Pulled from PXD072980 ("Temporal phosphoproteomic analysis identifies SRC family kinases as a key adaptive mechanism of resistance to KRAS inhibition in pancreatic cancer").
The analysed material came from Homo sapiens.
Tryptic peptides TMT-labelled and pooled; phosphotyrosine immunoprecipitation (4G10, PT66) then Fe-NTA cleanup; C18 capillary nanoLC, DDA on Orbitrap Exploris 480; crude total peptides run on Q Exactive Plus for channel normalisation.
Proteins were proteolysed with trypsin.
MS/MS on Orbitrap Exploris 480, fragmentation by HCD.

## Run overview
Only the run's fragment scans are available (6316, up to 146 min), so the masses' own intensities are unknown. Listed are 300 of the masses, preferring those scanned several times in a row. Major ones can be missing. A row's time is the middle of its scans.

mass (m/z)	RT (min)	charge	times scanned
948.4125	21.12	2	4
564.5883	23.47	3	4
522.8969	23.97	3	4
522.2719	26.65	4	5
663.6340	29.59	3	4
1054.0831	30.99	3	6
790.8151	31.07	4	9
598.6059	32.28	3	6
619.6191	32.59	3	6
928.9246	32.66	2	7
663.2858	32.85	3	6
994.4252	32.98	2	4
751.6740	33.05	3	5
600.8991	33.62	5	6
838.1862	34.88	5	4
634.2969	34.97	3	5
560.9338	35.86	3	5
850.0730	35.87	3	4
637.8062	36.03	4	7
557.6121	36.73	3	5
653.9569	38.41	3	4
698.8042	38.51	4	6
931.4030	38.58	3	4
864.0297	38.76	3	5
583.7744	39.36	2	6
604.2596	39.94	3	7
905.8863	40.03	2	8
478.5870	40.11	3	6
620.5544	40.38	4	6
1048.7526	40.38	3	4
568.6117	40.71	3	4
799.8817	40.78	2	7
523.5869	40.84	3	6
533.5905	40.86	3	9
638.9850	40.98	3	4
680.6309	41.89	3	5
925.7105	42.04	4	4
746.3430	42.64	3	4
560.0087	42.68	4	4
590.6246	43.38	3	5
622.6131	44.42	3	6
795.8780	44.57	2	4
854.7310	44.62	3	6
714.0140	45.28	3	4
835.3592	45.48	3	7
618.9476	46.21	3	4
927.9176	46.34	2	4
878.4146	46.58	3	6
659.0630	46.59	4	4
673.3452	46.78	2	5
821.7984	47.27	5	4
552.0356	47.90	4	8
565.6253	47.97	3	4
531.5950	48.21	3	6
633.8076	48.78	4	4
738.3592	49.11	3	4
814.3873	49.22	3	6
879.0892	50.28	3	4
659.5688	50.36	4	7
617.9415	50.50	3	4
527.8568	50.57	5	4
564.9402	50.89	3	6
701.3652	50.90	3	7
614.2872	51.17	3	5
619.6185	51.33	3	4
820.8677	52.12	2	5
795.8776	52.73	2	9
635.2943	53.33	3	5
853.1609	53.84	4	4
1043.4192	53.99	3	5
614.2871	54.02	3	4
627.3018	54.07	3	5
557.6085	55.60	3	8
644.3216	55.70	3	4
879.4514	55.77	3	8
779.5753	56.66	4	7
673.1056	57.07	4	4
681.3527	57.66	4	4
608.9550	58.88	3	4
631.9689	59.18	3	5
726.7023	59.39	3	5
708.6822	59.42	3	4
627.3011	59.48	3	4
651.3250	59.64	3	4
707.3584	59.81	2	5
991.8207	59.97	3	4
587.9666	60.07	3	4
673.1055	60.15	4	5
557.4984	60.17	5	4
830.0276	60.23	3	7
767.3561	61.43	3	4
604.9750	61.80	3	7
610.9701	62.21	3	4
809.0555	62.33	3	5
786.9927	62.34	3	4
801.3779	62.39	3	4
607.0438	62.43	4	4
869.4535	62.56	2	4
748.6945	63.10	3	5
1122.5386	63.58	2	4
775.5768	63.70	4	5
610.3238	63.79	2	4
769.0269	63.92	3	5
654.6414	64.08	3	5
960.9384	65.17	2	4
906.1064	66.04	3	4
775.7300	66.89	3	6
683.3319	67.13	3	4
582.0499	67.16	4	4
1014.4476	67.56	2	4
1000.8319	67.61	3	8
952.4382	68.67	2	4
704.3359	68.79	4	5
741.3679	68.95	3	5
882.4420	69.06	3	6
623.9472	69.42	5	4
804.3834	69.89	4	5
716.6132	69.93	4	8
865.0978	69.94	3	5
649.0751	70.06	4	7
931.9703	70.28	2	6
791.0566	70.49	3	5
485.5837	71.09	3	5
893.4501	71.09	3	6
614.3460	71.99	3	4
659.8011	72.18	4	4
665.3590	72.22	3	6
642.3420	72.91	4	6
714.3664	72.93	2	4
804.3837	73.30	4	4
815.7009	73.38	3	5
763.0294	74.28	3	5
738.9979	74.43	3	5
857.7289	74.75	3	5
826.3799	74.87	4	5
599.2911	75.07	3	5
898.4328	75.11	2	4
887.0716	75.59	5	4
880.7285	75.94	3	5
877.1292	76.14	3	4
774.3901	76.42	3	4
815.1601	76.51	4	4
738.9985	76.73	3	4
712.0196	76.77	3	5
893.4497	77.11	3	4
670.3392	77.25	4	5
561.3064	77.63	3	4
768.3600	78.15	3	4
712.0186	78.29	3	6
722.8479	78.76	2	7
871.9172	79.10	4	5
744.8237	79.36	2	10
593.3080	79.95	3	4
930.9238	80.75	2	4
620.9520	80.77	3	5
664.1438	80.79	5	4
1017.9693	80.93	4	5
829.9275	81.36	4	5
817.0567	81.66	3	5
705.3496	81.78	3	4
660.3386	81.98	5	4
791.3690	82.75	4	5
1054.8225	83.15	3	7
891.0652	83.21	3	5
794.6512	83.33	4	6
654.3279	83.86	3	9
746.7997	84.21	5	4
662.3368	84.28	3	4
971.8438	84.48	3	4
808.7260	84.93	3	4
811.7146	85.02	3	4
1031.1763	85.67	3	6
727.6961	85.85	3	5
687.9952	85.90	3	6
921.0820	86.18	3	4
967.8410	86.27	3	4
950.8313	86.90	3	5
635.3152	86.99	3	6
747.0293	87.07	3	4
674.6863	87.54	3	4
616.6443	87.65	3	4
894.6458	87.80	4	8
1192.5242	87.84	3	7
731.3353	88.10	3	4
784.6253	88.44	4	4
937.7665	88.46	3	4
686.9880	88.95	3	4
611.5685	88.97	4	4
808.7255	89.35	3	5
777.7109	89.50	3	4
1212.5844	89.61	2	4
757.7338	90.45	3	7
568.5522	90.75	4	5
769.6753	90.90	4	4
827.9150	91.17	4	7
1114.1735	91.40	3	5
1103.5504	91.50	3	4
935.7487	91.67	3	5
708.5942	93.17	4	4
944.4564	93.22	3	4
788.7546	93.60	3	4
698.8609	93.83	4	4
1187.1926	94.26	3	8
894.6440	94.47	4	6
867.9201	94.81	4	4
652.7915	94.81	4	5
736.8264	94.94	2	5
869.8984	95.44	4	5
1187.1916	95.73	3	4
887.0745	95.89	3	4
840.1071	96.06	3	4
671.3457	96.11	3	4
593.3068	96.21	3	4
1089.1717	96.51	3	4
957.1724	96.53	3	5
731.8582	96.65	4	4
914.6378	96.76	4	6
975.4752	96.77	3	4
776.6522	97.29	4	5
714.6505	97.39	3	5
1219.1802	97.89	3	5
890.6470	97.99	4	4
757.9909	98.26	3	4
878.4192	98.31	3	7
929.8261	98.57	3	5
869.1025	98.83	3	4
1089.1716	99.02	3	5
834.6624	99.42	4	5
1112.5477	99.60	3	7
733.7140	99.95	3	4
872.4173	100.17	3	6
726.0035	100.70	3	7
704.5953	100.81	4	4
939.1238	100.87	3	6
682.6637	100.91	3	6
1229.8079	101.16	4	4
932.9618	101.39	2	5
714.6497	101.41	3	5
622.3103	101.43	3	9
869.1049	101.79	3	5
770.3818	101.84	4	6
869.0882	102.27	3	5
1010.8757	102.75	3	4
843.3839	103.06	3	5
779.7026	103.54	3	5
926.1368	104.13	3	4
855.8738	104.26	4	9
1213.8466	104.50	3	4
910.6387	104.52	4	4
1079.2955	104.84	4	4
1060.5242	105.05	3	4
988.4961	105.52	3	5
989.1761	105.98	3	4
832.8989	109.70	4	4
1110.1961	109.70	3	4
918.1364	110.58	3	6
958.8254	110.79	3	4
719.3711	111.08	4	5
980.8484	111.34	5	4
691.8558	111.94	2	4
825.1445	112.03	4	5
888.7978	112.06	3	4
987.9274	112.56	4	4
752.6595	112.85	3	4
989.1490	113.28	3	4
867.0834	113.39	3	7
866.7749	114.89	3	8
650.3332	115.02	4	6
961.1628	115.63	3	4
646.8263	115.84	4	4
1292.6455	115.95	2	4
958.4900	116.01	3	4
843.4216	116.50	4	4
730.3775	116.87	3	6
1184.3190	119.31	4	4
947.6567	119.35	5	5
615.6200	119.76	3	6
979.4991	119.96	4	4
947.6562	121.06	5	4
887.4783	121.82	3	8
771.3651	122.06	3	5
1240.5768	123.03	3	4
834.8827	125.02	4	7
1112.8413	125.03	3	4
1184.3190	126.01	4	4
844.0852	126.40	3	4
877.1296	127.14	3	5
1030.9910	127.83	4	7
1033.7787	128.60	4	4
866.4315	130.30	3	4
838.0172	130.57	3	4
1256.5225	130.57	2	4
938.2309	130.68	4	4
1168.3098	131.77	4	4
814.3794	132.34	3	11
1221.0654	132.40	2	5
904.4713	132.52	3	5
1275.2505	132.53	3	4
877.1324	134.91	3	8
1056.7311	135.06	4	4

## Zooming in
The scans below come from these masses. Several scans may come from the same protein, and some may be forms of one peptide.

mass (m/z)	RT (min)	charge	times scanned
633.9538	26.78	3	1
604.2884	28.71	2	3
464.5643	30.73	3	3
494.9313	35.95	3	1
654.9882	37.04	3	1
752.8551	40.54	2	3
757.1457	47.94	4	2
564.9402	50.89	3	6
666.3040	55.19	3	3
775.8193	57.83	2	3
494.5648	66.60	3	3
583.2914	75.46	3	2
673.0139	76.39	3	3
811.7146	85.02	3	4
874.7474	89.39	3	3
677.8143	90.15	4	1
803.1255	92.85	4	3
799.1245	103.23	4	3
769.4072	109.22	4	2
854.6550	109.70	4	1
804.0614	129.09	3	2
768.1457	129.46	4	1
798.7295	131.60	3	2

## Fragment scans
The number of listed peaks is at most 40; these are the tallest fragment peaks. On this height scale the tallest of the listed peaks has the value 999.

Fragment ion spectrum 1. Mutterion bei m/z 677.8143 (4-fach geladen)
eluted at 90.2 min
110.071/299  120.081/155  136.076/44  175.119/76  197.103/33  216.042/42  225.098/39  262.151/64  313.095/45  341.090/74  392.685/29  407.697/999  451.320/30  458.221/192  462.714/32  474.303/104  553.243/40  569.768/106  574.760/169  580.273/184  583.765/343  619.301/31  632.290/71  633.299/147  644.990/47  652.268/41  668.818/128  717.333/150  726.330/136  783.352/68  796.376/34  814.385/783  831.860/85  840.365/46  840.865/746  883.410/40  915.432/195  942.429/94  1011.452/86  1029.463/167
Peptide: [TMTpro]-C[Carbamidomethyl]DFGSASHVADNDITPY[Phospho]LVSR, very high, 99%
Assigned peaks:
immonium H	110.07
immonium F	120.08
immonium Y	136.08
y1	175.12
SH-CO internal	197.10
immonium Y(ph)	216.04
SH internal	225.10
y2	262.15
PY[Phospho]-CO internal	313.10
PY[Phospho] internal	341.09
y6^2	407.70
y7^2	458.22
y4	474.30
PY[Phospho]LV internal	553.24
b8-H2O^2	574.76
b2	580.27
b8^2	583.77
b9^2	633.30
b10^2	668.82
y5	717.33
b11^2	726.33
b12^2	783.35
y6-H2O	796.38
y6	814.39
b13-H2O^2	831.86
b13^2	840.87
y7	915.43
b6	942.43
b7-H2O	1011.45
b7	1029.46

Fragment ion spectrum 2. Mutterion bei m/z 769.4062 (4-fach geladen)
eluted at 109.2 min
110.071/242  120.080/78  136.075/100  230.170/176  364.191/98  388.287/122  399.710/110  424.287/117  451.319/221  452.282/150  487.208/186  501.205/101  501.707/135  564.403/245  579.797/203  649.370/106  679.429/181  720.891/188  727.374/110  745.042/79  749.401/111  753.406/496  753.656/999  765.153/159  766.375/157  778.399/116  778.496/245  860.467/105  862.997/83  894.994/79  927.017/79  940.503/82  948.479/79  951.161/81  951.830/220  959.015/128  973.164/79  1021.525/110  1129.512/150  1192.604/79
Peptide: [TMTpro]-FM[Oxidation]QASEDLLK[TMTpro]EHY[Phospho]VDLK[TMTpro], very high, 99%
Assigned peaks:
immonium H	110.07
immonium F	120.08
immonium Y	136.08
a1	424.29
y1	451.32
b1	452.28
y2	564.40
y6^2	579.80
y10^3	649.37
y3	679.43
b3	727.37
prec-CH4SO^4	753.41
prec-CH4SO^4 M+1	753.66
prec-NH3^4	765.15
b13^3	766.38
y4	778.50
y8^2	860.47
b11^2	959.02
y5	1021.53
b7	1129.51

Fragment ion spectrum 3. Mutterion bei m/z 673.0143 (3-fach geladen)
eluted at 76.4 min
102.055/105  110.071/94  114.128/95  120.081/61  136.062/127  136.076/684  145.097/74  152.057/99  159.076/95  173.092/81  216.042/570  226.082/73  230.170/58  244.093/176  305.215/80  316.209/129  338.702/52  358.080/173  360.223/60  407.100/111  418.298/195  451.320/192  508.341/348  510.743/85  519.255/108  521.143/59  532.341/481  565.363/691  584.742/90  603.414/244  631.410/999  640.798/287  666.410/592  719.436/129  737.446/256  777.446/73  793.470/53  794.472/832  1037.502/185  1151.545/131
Peptide: [TMTpro]-INVYY[Phospho]NEATGGK[TMTpro], very high, 99%
Assigned peaks:
immonium E	102.06
immonium Y	136.08
AT-CO internal	145.10
TG internal	159.08
AT internal	173.09
immonium Y(ph)	216.04
NE-H2O internal	226.08
NE internal	244.09
cleaved tag	305.22
Y[Phospho]N internal	358.08
y5-H2O^2	360.22
YY[Phospho] internal	407.10
b1	418.30
y1	451.32
y2	508.34
YY[Phospho]N internal	521.14
b2	532.34
y3	565.36
a3	603.41
b3	631.41
y4	666.41
y5-H2O	719.44
y5	737.45
b4-NH3	777.45
b4	794.47
b5	1037.50
b6	1151.55

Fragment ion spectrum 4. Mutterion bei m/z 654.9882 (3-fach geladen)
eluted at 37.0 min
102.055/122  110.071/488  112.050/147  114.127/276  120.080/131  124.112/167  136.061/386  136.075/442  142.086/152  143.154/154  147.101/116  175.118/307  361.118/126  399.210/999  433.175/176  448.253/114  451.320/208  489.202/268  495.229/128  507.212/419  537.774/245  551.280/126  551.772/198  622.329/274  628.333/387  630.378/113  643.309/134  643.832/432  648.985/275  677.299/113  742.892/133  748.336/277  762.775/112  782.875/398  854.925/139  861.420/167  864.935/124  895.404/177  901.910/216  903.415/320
Peptide: [TMTpro]-NRY[Phospho]GNIIAYDHSR, very high, 98%
Assigned peaks:
immonium H	110.07
immonium Y	136.08
y1	175.12
y3	399.21
b5^2	495.23
b6^2	551.77
prec-H3PO4^3	622.33
b8^2	643.83
prec-H2O^3	648.99
y5	677.30
y6	748.34
b10^2	782.88
y7	861.42

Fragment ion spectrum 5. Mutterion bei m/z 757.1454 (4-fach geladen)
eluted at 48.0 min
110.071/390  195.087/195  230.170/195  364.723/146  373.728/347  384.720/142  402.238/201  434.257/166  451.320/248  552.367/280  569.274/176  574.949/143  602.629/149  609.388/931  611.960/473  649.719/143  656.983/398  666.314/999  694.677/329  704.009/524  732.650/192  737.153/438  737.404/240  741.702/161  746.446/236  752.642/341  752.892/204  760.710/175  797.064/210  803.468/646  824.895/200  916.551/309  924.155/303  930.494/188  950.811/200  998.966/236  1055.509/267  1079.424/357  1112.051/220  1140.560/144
Peptide: [TMTpro]-EAEY[Phospho]SDK[TMTpro]HGQYLIGHGTK[TMTpro], high, 95%
Assigned peaks:
immonium H	110.07
HG internal	195.09
y4-H2O^2	364.72
y4^2	373.73
y5^2	402.24
b1	434.26
y1	451.32
y2	552.37
b9^3	569.27
y3	609.39
b10^3	611.96
y12^3	649.72
b11^3	666.31
b12^3	704.01
prec-H3PO4^4	732.65
b13^3	741.70
y4	746.45
prec-H2O^4	752.64
prec-NH3^4	752.89
b14^3	760.71
y5	803.47
b8^2	824.90
y6	916.55
b11^2	998.97
b12^2	1055.51
b6	1079.42
b13^2	1112.05
b14^2	1140.56

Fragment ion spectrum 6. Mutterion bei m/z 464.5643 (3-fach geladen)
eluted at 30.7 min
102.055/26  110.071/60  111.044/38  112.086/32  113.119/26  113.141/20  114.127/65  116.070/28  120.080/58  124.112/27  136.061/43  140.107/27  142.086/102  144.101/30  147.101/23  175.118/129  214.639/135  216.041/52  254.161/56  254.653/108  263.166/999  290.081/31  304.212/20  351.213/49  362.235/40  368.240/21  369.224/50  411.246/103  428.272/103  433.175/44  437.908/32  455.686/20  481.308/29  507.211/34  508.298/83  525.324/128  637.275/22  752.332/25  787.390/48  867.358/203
Peptide: [TMTpro]-GFY[Phospho]DPPRR, very high, 99%
Assigned peaks:
immonium R-NH3	112.09
immonium F	120.08
y1	175.12
y3^2	214.64
immonium Y(ph)	216.04
PR internal	254.16
y4-NH3^2	254.65
y4^2	263.17
PPR internal	351.21
b1	362.24
y3-NH3	411.25
y3	428.27
a2	481.31
y7-NH3^2	507.21
y4-NH3	508.30
y4	525.32
b3	752.33
b4	867.36

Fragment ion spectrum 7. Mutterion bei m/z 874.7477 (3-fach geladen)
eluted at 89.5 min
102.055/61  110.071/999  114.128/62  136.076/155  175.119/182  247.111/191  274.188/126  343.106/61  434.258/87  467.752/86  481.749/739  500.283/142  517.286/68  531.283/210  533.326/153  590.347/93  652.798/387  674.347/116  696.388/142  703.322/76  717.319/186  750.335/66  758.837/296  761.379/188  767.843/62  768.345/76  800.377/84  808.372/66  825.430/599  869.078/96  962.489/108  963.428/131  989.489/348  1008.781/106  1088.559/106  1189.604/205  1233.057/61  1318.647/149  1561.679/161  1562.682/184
Peptide: [TMTpro]-EVYEHVY[Phospho]ETVDISSSPEVR, very high, 99%
Assigned peaks:
immonium E	102.06
immonium H	110.07
immonium Y	136.08
y1	175.12
y2	274.19
VY[Phospho] internal	343.11
b1	434.26
b5^2	481.75
y4	500.28
b6^2	531.28
b2	533.33
b7^2	652.80
y6	674.35
b3	696.39
b8^2	717.32
b9-H2O^2	758.84
y7	761.38
b9^2	767.84
b9^2 M+1	768.35
b10-H2O^2	808.37
b4	825.43
prec-NH3^3	869.08
b5	962.49
y9	989.49
y10	1088.56
y11	1189.60
y12	1318.65
y13	1561.68
y13 M+1	1562.68

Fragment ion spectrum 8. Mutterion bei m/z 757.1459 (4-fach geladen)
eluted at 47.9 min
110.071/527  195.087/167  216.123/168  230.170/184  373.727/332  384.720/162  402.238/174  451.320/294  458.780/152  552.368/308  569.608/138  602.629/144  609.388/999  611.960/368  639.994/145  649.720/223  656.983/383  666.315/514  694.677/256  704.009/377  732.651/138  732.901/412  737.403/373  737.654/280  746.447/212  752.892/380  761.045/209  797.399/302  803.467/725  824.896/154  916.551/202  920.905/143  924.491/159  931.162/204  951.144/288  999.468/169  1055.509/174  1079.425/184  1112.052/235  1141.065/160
The same precursor as scan 5 and at about the same time. Recurring here: scan 5's y2, y3, y4, y4^2, y5, y5^2, y6 and y12^3.
Peptide: [TMTpro]-EAEY[Phospho]SDK[TMTpro]HGQYLIGHGTK[TMTpro], moderate, 75%; else [TMTpro]-EAEYSDK[TMTpro]HGQY[Phospho]LIGHGTK[TMTpro], very low, 20%
Too few site-determining ions to place the modification firmly.
Assigned peaks (best match):
immonium H	110.07
HG internal	195.09
y4^2	373.73
y5^2	402.24
y1	451.32
y6^2	458.78
y2	552.37
y3	609.39
b10^3	611.96
y12^3	649.72
b11^3	666.32
b12^3	704.01
prec-H3PO4^4	732.65
prec-H3PO4^4 M+1	732.90
y4	746.45
prec-NH3^4	752.89
y5	803.47
b8^2	824.90
y6	916.55
b12^2	1055.51
b6	1079.43
b13^2	1112.05

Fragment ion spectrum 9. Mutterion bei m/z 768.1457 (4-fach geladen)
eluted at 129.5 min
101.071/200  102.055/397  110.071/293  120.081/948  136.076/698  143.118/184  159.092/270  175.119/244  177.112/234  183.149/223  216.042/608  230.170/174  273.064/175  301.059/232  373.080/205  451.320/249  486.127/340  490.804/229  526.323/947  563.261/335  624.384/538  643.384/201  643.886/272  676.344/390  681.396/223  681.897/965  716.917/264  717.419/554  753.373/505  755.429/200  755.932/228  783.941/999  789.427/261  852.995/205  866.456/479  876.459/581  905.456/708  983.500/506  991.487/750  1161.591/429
Peptide: [TMTpro]-NEK[TMTpro]APVDFGY[Phospho]VGIDSILEQMR, very high, 99%
Assigned peaks:
immonium Q	101.07
immonium E	102.06
immonium F	120.08
immonium Y	136.08
y1	175.12
immonium Y(ph)	216.04
GY[Phospho]-CO internal	273.06
GY[Phospho] internal	301.06
b3^2	490.80
b4^2	526.32
y4	563.26
b6^2	624.38
y5	676.34
b7^2	681.90
b8^2	755.43
b8^2 M+1	755.93
b9^2	783.94
y6	789.43
y7	876.46
b10^2	905.46
b12^2	983.50
y8	991.49
y10	1161.59

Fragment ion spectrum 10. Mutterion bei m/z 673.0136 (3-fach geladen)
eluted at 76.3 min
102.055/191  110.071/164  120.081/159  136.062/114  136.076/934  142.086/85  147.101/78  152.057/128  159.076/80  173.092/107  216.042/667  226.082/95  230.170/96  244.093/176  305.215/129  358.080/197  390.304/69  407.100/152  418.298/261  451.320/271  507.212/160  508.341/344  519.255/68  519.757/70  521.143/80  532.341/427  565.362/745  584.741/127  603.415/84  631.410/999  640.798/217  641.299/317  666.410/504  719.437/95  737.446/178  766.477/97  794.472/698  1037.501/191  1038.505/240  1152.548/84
The same precursor as scan 3 and at about the same time. Shared peaks include that scan's b3, b4, b5, y1, y2, y3, y4 and y5.
Peptide: [TMTpro]-INVYY[Phospho]NEATGGK[TMTpro], very high, 99%
Assigned peaks:
immonium E	102.06
immonium Y	136.08
TG internal	159.08
AT internal	173.09
immonium Y(ph)	216.04
NE-H2O internal	226.08
NE internal	244.09
cleaved tag	305.22
Y[Phospho]N internal	358.08
a1	390.30
YY[Phospho] internal	407.10
b1	418.30
y1	451.32
y2	508.34
YY[Phospho]N internal	521.14
b2	532.34
y3	565.36
a3	603.42
b3	631.41
y4	666.41
y5-H2O	719.44
y5	737.45
a4	766.48
b4	794.47
b5	1037.50
b5 M+1	1038.51

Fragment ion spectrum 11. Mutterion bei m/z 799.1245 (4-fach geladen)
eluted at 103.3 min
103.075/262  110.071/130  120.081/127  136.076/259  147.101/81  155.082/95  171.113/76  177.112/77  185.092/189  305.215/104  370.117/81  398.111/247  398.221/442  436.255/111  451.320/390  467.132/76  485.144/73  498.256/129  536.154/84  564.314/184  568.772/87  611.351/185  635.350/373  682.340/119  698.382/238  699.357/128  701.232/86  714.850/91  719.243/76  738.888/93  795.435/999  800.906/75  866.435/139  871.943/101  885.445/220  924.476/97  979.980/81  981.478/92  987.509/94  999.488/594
Peptide: [TMTpro]-MQAYSNPGY[Phospho]SSFPSPTGLEPSC[Carbamidomethyl]K[TMTpro], moderate, 75%; else [TMTpro]-MQAYSNPGYS[Phospho]SFPSPTGLEPSC[Carbamidomethyl]K[TMTpro], very low, 10%; else [TMTpro]-MQAYSNPGYSS[Phospho]FPSPTGLEPSC[Carbamidomethyl]K[TMTpro], very low, 10%; else [TMTpro]-MQAYSNPGYSSFPS[Phospho]PTGLEPSC[Carbamidomethyl]K[TMTpro], very low, 5%
Too few site-determining ions to place the modification firmly.
Assigned peaks (best match):
immonium F	120.08
immonium Y	136.08
PG internal	155.08
GL internal	171.11
PS internal	185.09
cleaved tag	305.22
PGY[Phospho] internal	398.11
y4^2	398.22
b1	436.26
y1	451.32
PGY[Phospho]S internal	485.14
PTGLE internal	498.26
b2	564.31
y2	611.35
b3	635.35
y3	698.38
PGY[Phospho]SSF internal	719.24
y11^2	738.89
y4	795.44
b5	885.45
y5	924.48
b6-H2O	981.48
b6	999.49

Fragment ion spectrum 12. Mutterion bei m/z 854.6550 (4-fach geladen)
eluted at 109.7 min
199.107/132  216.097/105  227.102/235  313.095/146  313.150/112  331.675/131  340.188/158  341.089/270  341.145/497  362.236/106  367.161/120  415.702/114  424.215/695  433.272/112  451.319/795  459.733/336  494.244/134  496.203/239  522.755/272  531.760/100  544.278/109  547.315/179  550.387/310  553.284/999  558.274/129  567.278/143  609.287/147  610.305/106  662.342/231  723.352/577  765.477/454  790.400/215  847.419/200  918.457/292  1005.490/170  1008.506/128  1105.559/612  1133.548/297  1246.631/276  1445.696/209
Peptide: [TMTpro]-GANDQGASGALSS[Phospho]DLELPENPY[Phospho]SQVK[TMTpro], low, 60%; else [TMTpro]-GANDQGASGALS[Phospho]SDLELPENPY[Phospho]SQVK[TMTpro], very low, 35%
Too few site-determining ions to place the modification firmly.
Assigned peaks (best match):
PE-CO internal	199.11
SQ internal	216.10
PE internal	227.10
PY[Phospho]-CO internal	313.10
ELP internal	340.19
PY[Phospho] internal	341.09
PEN internal	341.15
b1	362.24
b2	433.27
y1	451.32
y6-H2O^2	544.28
b3	547.32
y2	550.39
y6^2	553.28
y7^2	610.31
b4	662.34
y9^2	723.35
y4	765.48
b5	790.40
b6	847.42
b7	918.46
b8	1005.49
y5	1008.51
y6	1105.56
b10	1133.55
b11	1246.63
y9	1445.70

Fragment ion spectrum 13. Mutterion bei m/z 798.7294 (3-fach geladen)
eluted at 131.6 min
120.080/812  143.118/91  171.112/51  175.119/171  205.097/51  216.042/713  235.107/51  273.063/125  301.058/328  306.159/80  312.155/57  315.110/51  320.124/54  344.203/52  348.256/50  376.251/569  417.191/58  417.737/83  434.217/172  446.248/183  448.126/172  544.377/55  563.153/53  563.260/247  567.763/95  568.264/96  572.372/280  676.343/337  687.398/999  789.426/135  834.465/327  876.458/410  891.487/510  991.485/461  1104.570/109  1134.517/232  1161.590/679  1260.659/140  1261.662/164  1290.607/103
Compared with scan 9, this peptide measures about 675.39 Da lighter. The peaks in common include that scan's y1, y4, y5, y6, y7, y8 and y10.
Peptide: [TMTpro]-APVDFGY[Phospho]VGIDSILEQMR, very high, 99%
Assigned peaks:
immonium F	120.08
GI-CO internal	143.12
GI internal	171.11
y1	175.12
FG internal	205.10
immonium Y(ph)	216.04
GY[Phospho]-CO internal	273.06
GY[Phospho] internal	301.06
y2	306.16
PVD internal	312.16
DFG internal	320.12
a1	348.26
b1	376.25
y3-NH3	417.19
y3	434.22
FGY[Phospho] internal	448.13
a3	544.38
DFGY[Phospho] internal	563.15
y4	563.26
b3	572.37
y5	676.34
b4	687.40
y6	789.43
b5	834.47
y7	876.46
b6	891.49
y8	991.49
y9	1104.57
b7	1134.52
y10	1161.59
y11	1260.66
y11 M+1	1261.66
b9	1290.61

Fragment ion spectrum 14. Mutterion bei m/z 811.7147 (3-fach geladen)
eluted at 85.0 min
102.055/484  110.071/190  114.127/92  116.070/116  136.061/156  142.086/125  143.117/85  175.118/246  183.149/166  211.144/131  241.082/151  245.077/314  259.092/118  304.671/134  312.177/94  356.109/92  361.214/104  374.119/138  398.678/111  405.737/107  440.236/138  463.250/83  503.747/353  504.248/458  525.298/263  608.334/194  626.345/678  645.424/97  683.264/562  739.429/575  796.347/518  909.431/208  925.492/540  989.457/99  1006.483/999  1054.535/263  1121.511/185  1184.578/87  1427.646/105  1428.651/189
Peptide: [TMTpro]-GYTLADEEEDPLIY[Phospho]QHR, very high, 99%
Assigned peaks:
immonium E	102.06
immonium H	110.07
y1	175.12
PL-CO internal	183.15
PL internal	211.14
EE-H2O internal	241.08
DE internal	245.08
EE internal	259.09
y2	312.18
DEE-H2O internal	356.11
DEE internal	374.12
y5^2	398.68
y3	440.24
y7^2	503.75
b2	525.30
b3-H2O	608.33
b3	626.35
y4	683.26
b4	739.43
y5	796.35
y6	909.43
b6	925.49
y7-NH3	989.46
y7	1006.48
b7	1054.54
y8	1121.51
b10	1427.65

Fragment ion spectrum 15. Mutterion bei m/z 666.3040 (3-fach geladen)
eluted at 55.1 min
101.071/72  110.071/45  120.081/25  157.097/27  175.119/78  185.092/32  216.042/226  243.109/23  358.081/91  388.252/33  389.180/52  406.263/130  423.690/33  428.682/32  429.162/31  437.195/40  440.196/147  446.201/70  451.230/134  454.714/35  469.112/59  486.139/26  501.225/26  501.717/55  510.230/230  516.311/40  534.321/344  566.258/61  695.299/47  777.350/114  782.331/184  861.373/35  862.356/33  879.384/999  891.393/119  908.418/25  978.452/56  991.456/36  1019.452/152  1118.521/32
Peptide: [TMTpro]-TQY[Phospho]NQVPSEDFER, very high, 99%
Assigned peaks:
immonium Q	101.07
immonium F	120.08
PS-CO internal	157.10
y1	175.12
PS internal	185.09
immonium Y(ph)	216.04
NQ internal	243.11
Y[Phospho]N internal	358.08
b1	406.26
PSED internal	429.16
y7^2	440.20
y3	451.23
QY[Phospho]N internal	486.14
b2-H2O	516.31
b2	534.32
y4	566.26
y5	695.30
b3	777.35
y6	782.33
y7-H2O	861.37
y7-NH3	862.36
y7	879.38
b4	891.39
y8	978.45
a5	991.46
b5	1019.45
b6	1118.52

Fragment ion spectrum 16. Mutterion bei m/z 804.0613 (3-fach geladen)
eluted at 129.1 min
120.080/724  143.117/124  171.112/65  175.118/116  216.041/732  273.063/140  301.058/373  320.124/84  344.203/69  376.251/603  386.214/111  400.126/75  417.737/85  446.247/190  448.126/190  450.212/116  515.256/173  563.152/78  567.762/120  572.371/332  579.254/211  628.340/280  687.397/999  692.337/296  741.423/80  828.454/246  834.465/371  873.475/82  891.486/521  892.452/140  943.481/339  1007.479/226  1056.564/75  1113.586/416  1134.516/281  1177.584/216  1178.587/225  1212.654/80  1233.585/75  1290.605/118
Against scan 13, the neutral mass is about 16.00 Da heavier. The peaks in common include that scan's b1, b3, b4, b5, b6, b7, b9 and y1. Shifted by that mass: that scan's y3 to 450.21, y4 to 579.25, y5 to 692.34, y7 to 892.45, y8 to 1007.48.
Peptide: [TMTpro]-APVDFGY[Phospho]VGIDSILEQM[Oxidation]R, very high, 99%
Assigned peaks:
immonium F	120.08
GI-CO internal	143.12
GI internal	171.11
y1	175.12
immonium Y(ph)	216.04
GY[Phospho]-CO internal	273.06
GY[Phospho] internal	301.06
DFG internal	320.12
b1	376.25
y3-CH4SO	386.21
GY[Phospho]V internal	400.13
FGY[Phospho] internal	448.13
y3	450.21
y4-CH4SO	515.26
DFGY[Phospho] internal	563.15
b3	572.37
y4	579.25
y5-CH4SO	628.34
b4	687.40
y5	692.34
y6-CH4SO	741.42
y7-CH4SO	828.45
b5	834.47
b6-H2O	873.48
b6	891.49
y7	892.45
y8-CH4SO	943.48
y8	1007.48
y9-CH4SO	1056.56
y10-CH4SO	1113.59
b7	1134.52
y10	1177.58
y10 M+1	1178.59
y11-CH4SO	1212.65
b8	1233.59
b9	1290.61

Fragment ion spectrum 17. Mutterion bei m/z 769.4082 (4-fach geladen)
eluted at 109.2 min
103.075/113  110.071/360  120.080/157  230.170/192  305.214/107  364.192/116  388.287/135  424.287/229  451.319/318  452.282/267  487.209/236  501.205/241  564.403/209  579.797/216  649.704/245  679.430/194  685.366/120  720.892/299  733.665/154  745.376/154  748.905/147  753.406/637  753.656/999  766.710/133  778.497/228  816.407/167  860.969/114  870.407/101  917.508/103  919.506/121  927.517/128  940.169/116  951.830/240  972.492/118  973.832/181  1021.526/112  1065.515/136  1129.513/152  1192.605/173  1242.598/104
The same precursor as scan 2 and at about the same time. Shared peaks include that scan's b1, b7, y1, y2, y3, y4, y5 and y6^2.
Peptide: [TMTpro]-FM[Oxidation]QASEDLLK[TMTpro]EHY[Phospho]VDLK[TMTpro], very high, 99%
Assigned peaks:
immonium H	110.07
immonium F	120.08
cleaved tag	305.21
a1	424.29
y1	451.32
b1	452.28
y2	564.40
y6^2	579.80
y3	679.43
b12^3	685.37
prec-CH4SO^4	753.41
prec-CH4SO^4 M+1	753.66
y4	778.50
y5	1021.53
b7-CH4SO	1065.52
b7	1129.51
b8	1242.60

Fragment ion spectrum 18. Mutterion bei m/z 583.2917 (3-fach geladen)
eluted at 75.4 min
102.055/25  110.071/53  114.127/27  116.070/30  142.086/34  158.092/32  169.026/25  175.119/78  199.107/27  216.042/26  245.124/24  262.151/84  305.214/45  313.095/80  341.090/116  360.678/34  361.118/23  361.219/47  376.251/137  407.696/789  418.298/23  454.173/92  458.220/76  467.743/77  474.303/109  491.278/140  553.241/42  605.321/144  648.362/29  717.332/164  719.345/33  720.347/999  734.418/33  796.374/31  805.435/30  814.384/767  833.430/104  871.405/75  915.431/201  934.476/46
Compared with scan 1, this peptide measures about 960.37 Da lighter. Recurring here: that scan's y1, y2, y4, y5, y6, y6^2, y7 and y7^2.
Peptide: [TMTpro]-ADNDITPY[Phospho]LVSR, very high, 99%
Assigned peaks:
y1-NH3	158.09
y1	175.12
TP internal	199.11
immonium Y(ph)	216.04
y2-NH3	245.12
y2	262.15
cleaved tag	305.21
PY[Phospho]-CO internal	313.10
PY[Phospho] internal	341.09
y3	361.22
b1	376.25
y6^2	407.70
PY[Phospho]L internal	454.17
y7^2	458.22
y4	474.30
b2	491.28
PY[Phospho]LV internal	553.24
b3	605.32
y5	717.33
b4	720.35
y6-H2O	796.37
a5	805.44
y6	814.38
b5	833.43
y7	915.43
b6	934.48

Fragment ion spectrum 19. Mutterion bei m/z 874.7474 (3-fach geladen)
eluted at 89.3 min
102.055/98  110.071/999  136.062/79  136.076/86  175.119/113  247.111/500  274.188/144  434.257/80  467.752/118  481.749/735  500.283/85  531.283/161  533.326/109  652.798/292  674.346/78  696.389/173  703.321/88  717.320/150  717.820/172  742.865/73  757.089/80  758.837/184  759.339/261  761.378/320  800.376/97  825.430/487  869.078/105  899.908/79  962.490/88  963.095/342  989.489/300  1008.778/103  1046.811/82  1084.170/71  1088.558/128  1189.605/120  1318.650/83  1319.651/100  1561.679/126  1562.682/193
Same precursor as scan 7 and at about the same time. Shared peaks include scan 7's y4, y6, y7, y9, y10, y11, y12 and y13.
Peptide: [TMTpro]-EVYEHVY[Phospho]ETVDISSSPEVR, very high, 99%
Assigned peaks:
immonium E	102.06
immonium H	110.07
immonium Y	136.08
y1	175.12
y2	274.19
b1	434.26
b5^2	481.75
y4	500.28
b6^2	531.28
b2	533.33
b7^2	652.80
y6	674.35
b3	696.39
b8^2	717.32
b8^2 M+1	717.82
b9-H2O^2	758.84
b9-H2O^2 M+1	759.34
y7	761.38
b4	825.43
prec-NH3^3	869.08
b5	962.49
y9	989.49
y10	1088.56
y11	1189.61
y12	1318.65
y12 M+1	1319.65
y13	1561.68
y13 M+1	1562.68

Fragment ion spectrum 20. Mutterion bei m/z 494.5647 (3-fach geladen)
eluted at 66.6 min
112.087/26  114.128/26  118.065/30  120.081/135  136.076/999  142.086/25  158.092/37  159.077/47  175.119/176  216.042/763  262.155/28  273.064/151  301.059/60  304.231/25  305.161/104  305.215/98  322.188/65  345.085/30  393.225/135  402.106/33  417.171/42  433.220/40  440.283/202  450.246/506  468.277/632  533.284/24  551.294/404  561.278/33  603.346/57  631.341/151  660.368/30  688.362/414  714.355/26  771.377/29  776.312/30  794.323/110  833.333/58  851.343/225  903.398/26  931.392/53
Peptide: [TMTpro]-YYGY[Phospho]TGAFR, very high, 99%
Assigned peaks:
immonium R-NH3	112.09
immonium F	120.08
immonium Y	136.08
y1-NH3	158.09
TG internal	159.08
y1	175.12
immonium Y(ph)	216.04
GY[Phospho]-CO internal	273.06
GY[Phospho] internal	301.06
y2-NH3	305.16
cleaved tag	305.22
y2	322.19
Y[Phospho]T internal	345.09
y3	393.23
GY[Phospho]T internal	402.11
y7-H2O^2	417.17
y4-NH3	433.22
a1	440.28
y4	450.25
b1	468.28
y5-H2O	533.28
y5	551.29
a2	603.35
b2	631.34
a3	660.37
b3	688.36
y6-H2O	776.31
y6	794.32
y7-H2O	833.33
y7	851.34
a4	903.40
b4	931.39

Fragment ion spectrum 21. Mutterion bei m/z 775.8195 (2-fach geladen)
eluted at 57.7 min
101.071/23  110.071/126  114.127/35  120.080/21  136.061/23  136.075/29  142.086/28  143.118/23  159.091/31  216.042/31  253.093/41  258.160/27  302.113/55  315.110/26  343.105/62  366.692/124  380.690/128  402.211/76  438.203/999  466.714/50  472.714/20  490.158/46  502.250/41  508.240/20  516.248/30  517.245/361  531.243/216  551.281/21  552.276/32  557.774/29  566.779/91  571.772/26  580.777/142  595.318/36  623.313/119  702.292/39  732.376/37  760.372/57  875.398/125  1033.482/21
Peptide: [TMTpro]-SC[Carbamidomethyl]AHDWVY[Phospho]E, very high, 99%
Assigned peaks:
immonium H	110.07
immonium Y	136.08
immonium W	159.09
immonium Y(ph)	216.04
HD internal	253.09
DW internal	302.11
VY[Phospho]-CO internal	315.11
VY[Phospho] internal	343.11
b4^2	380.69
b5^2	438.20
y3	490.16
b6^2	531.24
b2	552.28
b7-H2O^2	571.77
b7^2	580.78
a3	595.32
b3	623.31
b8^2	702.29
a4	732.38
b4	760.37
b5	875.40

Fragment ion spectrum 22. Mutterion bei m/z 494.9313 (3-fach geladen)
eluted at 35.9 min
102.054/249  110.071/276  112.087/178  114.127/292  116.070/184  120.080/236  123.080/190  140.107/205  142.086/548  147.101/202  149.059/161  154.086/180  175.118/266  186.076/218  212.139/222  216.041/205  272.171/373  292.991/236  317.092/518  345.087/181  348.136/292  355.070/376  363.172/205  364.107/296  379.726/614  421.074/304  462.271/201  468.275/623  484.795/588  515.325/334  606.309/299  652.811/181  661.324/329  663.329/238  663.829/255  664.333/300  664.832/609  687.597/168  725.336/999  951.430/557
Peptide: [TMTpro]-RAPEPLY[Phospho]PR, very high, 99%
Assigned peaks:
immonium E	102.05
immonium R-NH3	112.09
y1	175.12
immonium Y(ph)	216.04
y2	272.17
y5^2	363.17
b4^2	379.73
prec-H3PO4^3	462.27
b6^2	484.80
b2-NH3	515.33
b7^2	606.31
y5	725.34
y7	951.43

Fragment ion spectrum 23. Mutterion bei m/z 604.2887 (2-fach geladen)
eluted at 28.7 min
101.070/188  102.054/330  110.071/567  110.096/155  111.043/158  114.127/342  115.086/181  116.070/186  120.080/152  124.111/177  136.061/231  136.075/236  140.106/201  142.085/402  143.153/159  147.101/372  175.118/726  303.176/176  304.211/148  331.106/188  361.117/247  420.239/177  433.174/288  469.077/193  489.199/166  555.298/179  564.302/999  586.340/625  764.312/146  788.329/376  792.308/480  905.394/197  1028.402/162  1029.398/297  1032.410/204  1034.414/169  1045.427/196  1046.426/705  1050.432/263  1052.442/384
Peptide: [Acetyl]-MSSGASASALQR, high, 90%
Assigned peaks:
immonium Q	101.07
y1	175.12
y2	303.18
b9	792.31
b10	905.39

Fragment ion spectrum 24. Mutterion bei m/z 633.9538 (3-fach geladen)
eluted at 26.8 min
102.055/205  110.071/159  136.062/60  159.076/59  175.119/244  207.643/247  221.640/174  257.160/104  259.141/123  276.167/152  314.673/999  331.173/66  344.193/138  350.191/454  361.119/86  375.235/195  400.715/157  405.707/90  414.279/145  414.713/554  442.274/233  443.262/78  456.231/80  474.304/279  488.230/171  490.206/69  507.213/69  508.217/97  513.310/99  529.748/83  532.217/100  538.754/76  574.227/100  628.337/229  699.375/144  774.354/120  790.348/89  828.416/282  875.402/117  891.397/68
Peptide: [TMTpro]-GHTAESSVSS[Phospho]SSSHR, very low, 15%; else [TMTpro]-GHTAESSVSSSS[Phospho]SHR, very low, 10%; else [TMTpro]-GHTAESSVS[Phospho]SSSSHR, very low, 10%; else [TMTpro]-GHTAESSVSSS[Phospho]SSHR, very low, 10%; else another sequence or form, low, 55%
Too few site-determining ions to place the modification firmly.
Assigned peaks (best match):
immonium E	102.06
immonium H	110.07
y1	175.12
b5^2	400.72
y9^2	507.21

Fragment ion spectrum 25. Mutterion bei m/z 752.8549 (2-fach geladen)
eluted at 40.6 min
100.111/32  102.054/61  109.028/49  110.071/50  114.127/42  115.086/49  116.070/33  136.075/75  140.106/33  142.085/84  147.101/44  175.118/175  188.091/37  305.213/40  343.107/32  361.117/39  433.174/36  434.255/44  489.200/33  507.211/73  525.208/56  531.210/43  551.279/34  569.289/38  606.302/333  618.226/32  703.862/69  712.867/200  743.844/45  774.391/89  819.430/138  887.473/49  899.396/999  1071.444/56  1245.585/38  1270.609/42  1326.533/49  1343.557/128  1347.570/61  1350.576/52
Peptide: [TMTpro]-EGDPAIY[Phospho]AER, very high, 99%
Assigned peaks:
immonium E	102.05
immonium Y	136.08
y1	175.12
cleaved tag	305.21
b1	434.26
PAIY[Phospho] internal	525.21
b3	606.30
y4	618.23
prec-H3PO4^2	703.86
prec-H2O^2	743.84
b5	774.39
b6	887.47
y7	899.40
y9	1071.44

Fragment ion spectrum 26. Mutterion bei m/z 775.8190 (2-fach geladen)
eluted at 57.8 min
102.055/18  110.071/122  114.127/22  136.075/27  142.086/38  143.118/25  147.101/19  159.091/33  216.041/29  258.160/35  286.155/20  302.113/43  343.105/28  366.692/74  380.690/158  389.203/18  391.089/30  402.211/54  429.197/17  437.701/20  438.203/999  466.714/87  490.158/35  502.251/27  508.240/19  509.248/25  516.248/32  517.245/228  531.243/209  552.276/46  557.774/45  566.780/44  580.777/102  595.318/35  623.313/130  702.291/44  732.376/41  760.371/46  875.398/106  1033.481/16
Same precursor as scan 21 and at about the same time. The peaks in common include that scan's b4, b4^2, b5, b5^2, b6^2, b7^2, b8^2 and y3.
Peptide: [TMTpro]-SC[Carbamidomethyl]AHDWVY[Phospho]E, very high, 99%
Assigned peaks:
immonium E	102.06
immonium H	110.07
immonium Y	136.08
immonium W	159.09
immonium Y(ph)	216.04
WV-CO internal	258.16
WV internal	286.16
DW internal	302.11
VY[Phospho] internal	343.11
b4^2	380.69
y2	391.09
b5-H2O^2	429.20
b5^2	438.20
y3	490.16
b6^2	531.24
b2	552.28
b7^2	580.78
a3	595.32
b3	623.31
b8^2	702.29
a4	732.38
b4	760.37
b5	875.40

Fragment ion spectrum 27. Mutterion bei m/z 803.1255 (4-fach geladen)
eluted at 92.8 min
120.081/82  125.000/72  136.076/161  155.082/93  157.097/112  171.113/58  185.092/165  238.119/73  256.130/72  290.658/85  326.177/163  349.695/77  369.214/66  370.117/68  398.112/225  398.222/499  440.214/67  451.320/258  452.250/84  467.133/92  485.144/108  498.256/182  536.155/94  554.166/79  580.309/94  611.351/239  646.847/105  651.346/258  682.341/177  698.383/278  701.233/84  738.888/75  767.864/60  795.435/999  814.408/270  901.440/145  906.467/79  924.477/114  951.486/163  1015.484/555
Peptide: [TMTpro]-M[Oxidation]QAYSNPGY[Phospho]SSFPSPTGLEPSC[Carbamidomethyl]K[TMTpro], moderate, 70%; else [TMTpro]-M[Oxidation]QAYSNPGYS[Phospho]SFPSPTGLEPSC[Carbamidomethyl]K[TMTpro], very low, 10%; else [TMTpro]-M[Oxidation]QAYSNPGYSS[Phospho]FPSPTGLEPSC[Carbamidomethyl]K[TMTpro], very low, 10%; else [TMTpro]-M[Oxidation]QAYSNPGYSSFPS[Phospho]PTGLEPSC[Carbamidomethyl]K[TMTpro], very low, 5%
Too few site-determining ions to place the modification firmly.
Assigned peaks (best match):
immonium F	120.08
immonium Y	136.08
PG internal	155.08
PS-CO internal	157.10
GL internal	171.11
PS internal	185.09
PTG-H2O internal	238.12
PTG internal	256.13
y3^2	349.70
PTGL internal	369.21
PGY[Phospho] internal	398.11
y4^2	398.22
PSPTG internal	440.21
y1	451.32
b1	452.25
PGY[Phospho]S internal	485.14
PTGLE internal	498.26
b2	580.31
y2	611.35
y9^2	646.85
b3	651.35
y3	698.38
y11^2	738.89
y4	795.44
b4	814.41
b5	901.44
y5-H2O	906.47
y5	924.48
b6-CH4SO	951.49
b6	1015.48

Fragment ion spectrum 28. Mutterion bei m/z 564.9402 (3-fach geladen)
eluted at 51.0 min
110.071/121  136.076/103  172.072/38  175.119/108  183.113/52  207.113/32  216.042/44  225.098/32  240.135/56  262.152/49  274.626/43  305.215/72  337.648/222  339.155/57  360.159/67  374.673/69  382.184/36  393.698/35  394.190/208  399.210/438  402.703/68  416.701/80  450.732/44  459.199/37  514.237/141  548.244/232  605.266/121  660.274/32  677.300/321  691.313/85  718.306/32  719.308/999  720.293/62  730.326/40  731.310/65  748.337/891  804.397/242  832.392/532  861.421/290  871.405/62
Against scan 4, this peptide measures about 270.14 Da lighter. The peaks in common include scan 4's y1, y3, y5, y6 and y7.
Peptide: [TMTpro]-Y[Phospho]GNIIAYDHSR, very high, 99%
Assigned peaks:
immonium H	110.07
immonium Y	136.08
GN internal	172.07
y1	175.12
immonium Y(ph)	216.04
HS internal	225.10
y2	262.15
cleaved tag	305.22
y5^2	339.16
y6^2	374.67
y3-NH3	382.18
y3	399.21
y4	514.24
b1	548.24
b2	605.27
y5-NH3	660.27
y5	677.30
a3	691.31
b3	719.31
y6-H2O	730.33
y6-NH3	731.31
y6	748.34
a4	804.40
b4	832.39
y7	861.42

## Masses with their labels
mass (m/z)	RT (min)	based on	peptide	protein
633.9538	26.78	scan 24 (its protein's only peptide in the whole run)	[TMTpro]-GHTAESSVSS[Phospho]SSSHR (only a guess)	ANKS6, if the peptide is right (rests on one peptide)
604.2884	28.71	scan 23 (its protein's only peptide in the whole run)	[Acetyl]-MSSGASASALQR	GNG10 (rests on one peptide)
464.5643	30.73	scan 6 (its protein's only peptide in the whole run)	[TMTpro]-GFY[Phospho]DPPRR	HNRNPH3 (rests on one peptide)
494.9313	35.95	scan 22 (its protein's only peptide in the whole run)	[TMTpro]-RAPEPLY[Phospho]PR	DNAJB5 (rests on one peptide)
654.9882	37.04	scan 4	[TMTpro]-NRY[Phospho]GNIIAYDHSR	PTPRK (or a close relative)
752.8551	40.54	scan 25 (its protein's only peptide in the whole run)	[TMTpro]-EGDPAIY[Phospho]AER	TES (rests on one peptide)
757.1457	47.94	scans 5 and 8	[TMTpro]-EAEY[Phospho]SDK[TMTpro]HGQYLIGHGTK[TMTpro]	EPHB4
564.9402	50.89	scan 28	[TMTpro]-Y[Phospho]GNIIAYDHSR	PTPRK (or a close relative)
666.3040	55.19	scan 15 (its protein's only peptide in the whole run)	[TMTpro]-TQY[Phospho]NQVPSEDFER	CXADR (rests on one peptide)
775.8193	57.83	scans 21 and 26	[TMTpro]-SC[Carbamidomethyl]AHDWVY[Phospho]E	NME2 (or a close relative)
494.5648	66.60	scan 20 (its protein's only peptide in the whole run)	[TMTpro]-YYGY[Phospho]TGAFR	LTF (or a close relative) (rests on one peptide)
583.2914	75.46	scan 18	[TMTpro]-ADNDITPY[Phospho]LVSR	PRP4K
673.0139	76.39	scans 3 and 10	[TMTpro]-INVYY[Phospho]NEATGGK[TMTpro]	TUBB4B
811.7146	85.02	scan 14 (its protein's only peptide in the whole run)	[TMTpro]-GYTLADEEEDPLIY[Phospho]QHR	MTOR (rests on one peptide)
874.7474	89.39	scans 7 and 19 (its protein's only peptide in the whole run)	[TMTpro]-EVYEHVY[Phospho]ETVDISSSPEVR	LIN7C (rests on one peptide)
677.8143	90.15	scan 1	[TMTpro]-C[Carbamidomethyl]DFGSASHVADNDITPY[Phospho]LVSR	PRP4K
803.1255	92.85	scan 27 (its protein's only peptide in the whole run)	[TMTpro]-M[Oxidation]QAYSNPGY[Phospho]SSFPSPTGLEPSC[Carbamidomethyl]K[TMTpro] (site uncertain)	RFFL (rests on one peptide)
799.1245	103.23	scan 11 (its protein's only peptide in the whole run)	[TMTpro]-MQAYSNPGY[Phospho]SSFPSPTGLEPSC[Carbamidomethyl]K[TMTpro] (site uncertain)	RFFL (rests on one peptide)
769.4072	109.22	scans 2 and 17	[TMTpro]-FM[Oxidation]QASEDLLK[TMTpro]EHY[Phospho]VDLK[TMTpro]	NME2 (or a close relative)
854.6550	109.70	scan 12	[TMTpro]-GANDQGASGALSS[Phospho]DLELPENPY[Phospho]SQVK[TMTpro] (site uncertain)	CGN
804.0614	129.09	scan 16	[TMTpro]-APVDFGY[Phospho]VGIDSILEQM[Oxidation]R	SEPTIN9
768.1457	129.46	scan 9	[TMTpro]-NEK[TMTpro]APVDFGY[Phospho]VGIDSILEQMR	SEPTIN9
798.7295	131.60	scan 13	[TMTpro]-APVDFGY[Phospho]VGIDSILEQMR	SEPTIN9

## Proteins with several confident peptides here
- Scans 1 and 18: 2 peptides of Serine/threonine-protein kinase PRP4 homolog (PRP4K, Q13523). These scans cover residues 833-853 of its 1007 residues.
- Scans 2, 17, 21 and 26: 2 peptides of Isoform 3 of Nucleoside diphosphate kinase B (NME2, P22392-2). These scans cover residues 40-56 and 259-267 of its 267 residues. Each could also come from a close relative.
- Scans 4 and 28: 2 peptides of Receptor-type tyrosine-protein phosphatase kappa (PTPRK, Q15262). These scans cover residues 914-926 of its 1439 residues. Each could also come from a close relative.
- Scans 9, 13 and 16: 2 peptides of Septin-9 (SEPTIN9, Q9UHD8). These scans cover residues 269-289 of its 586 residues.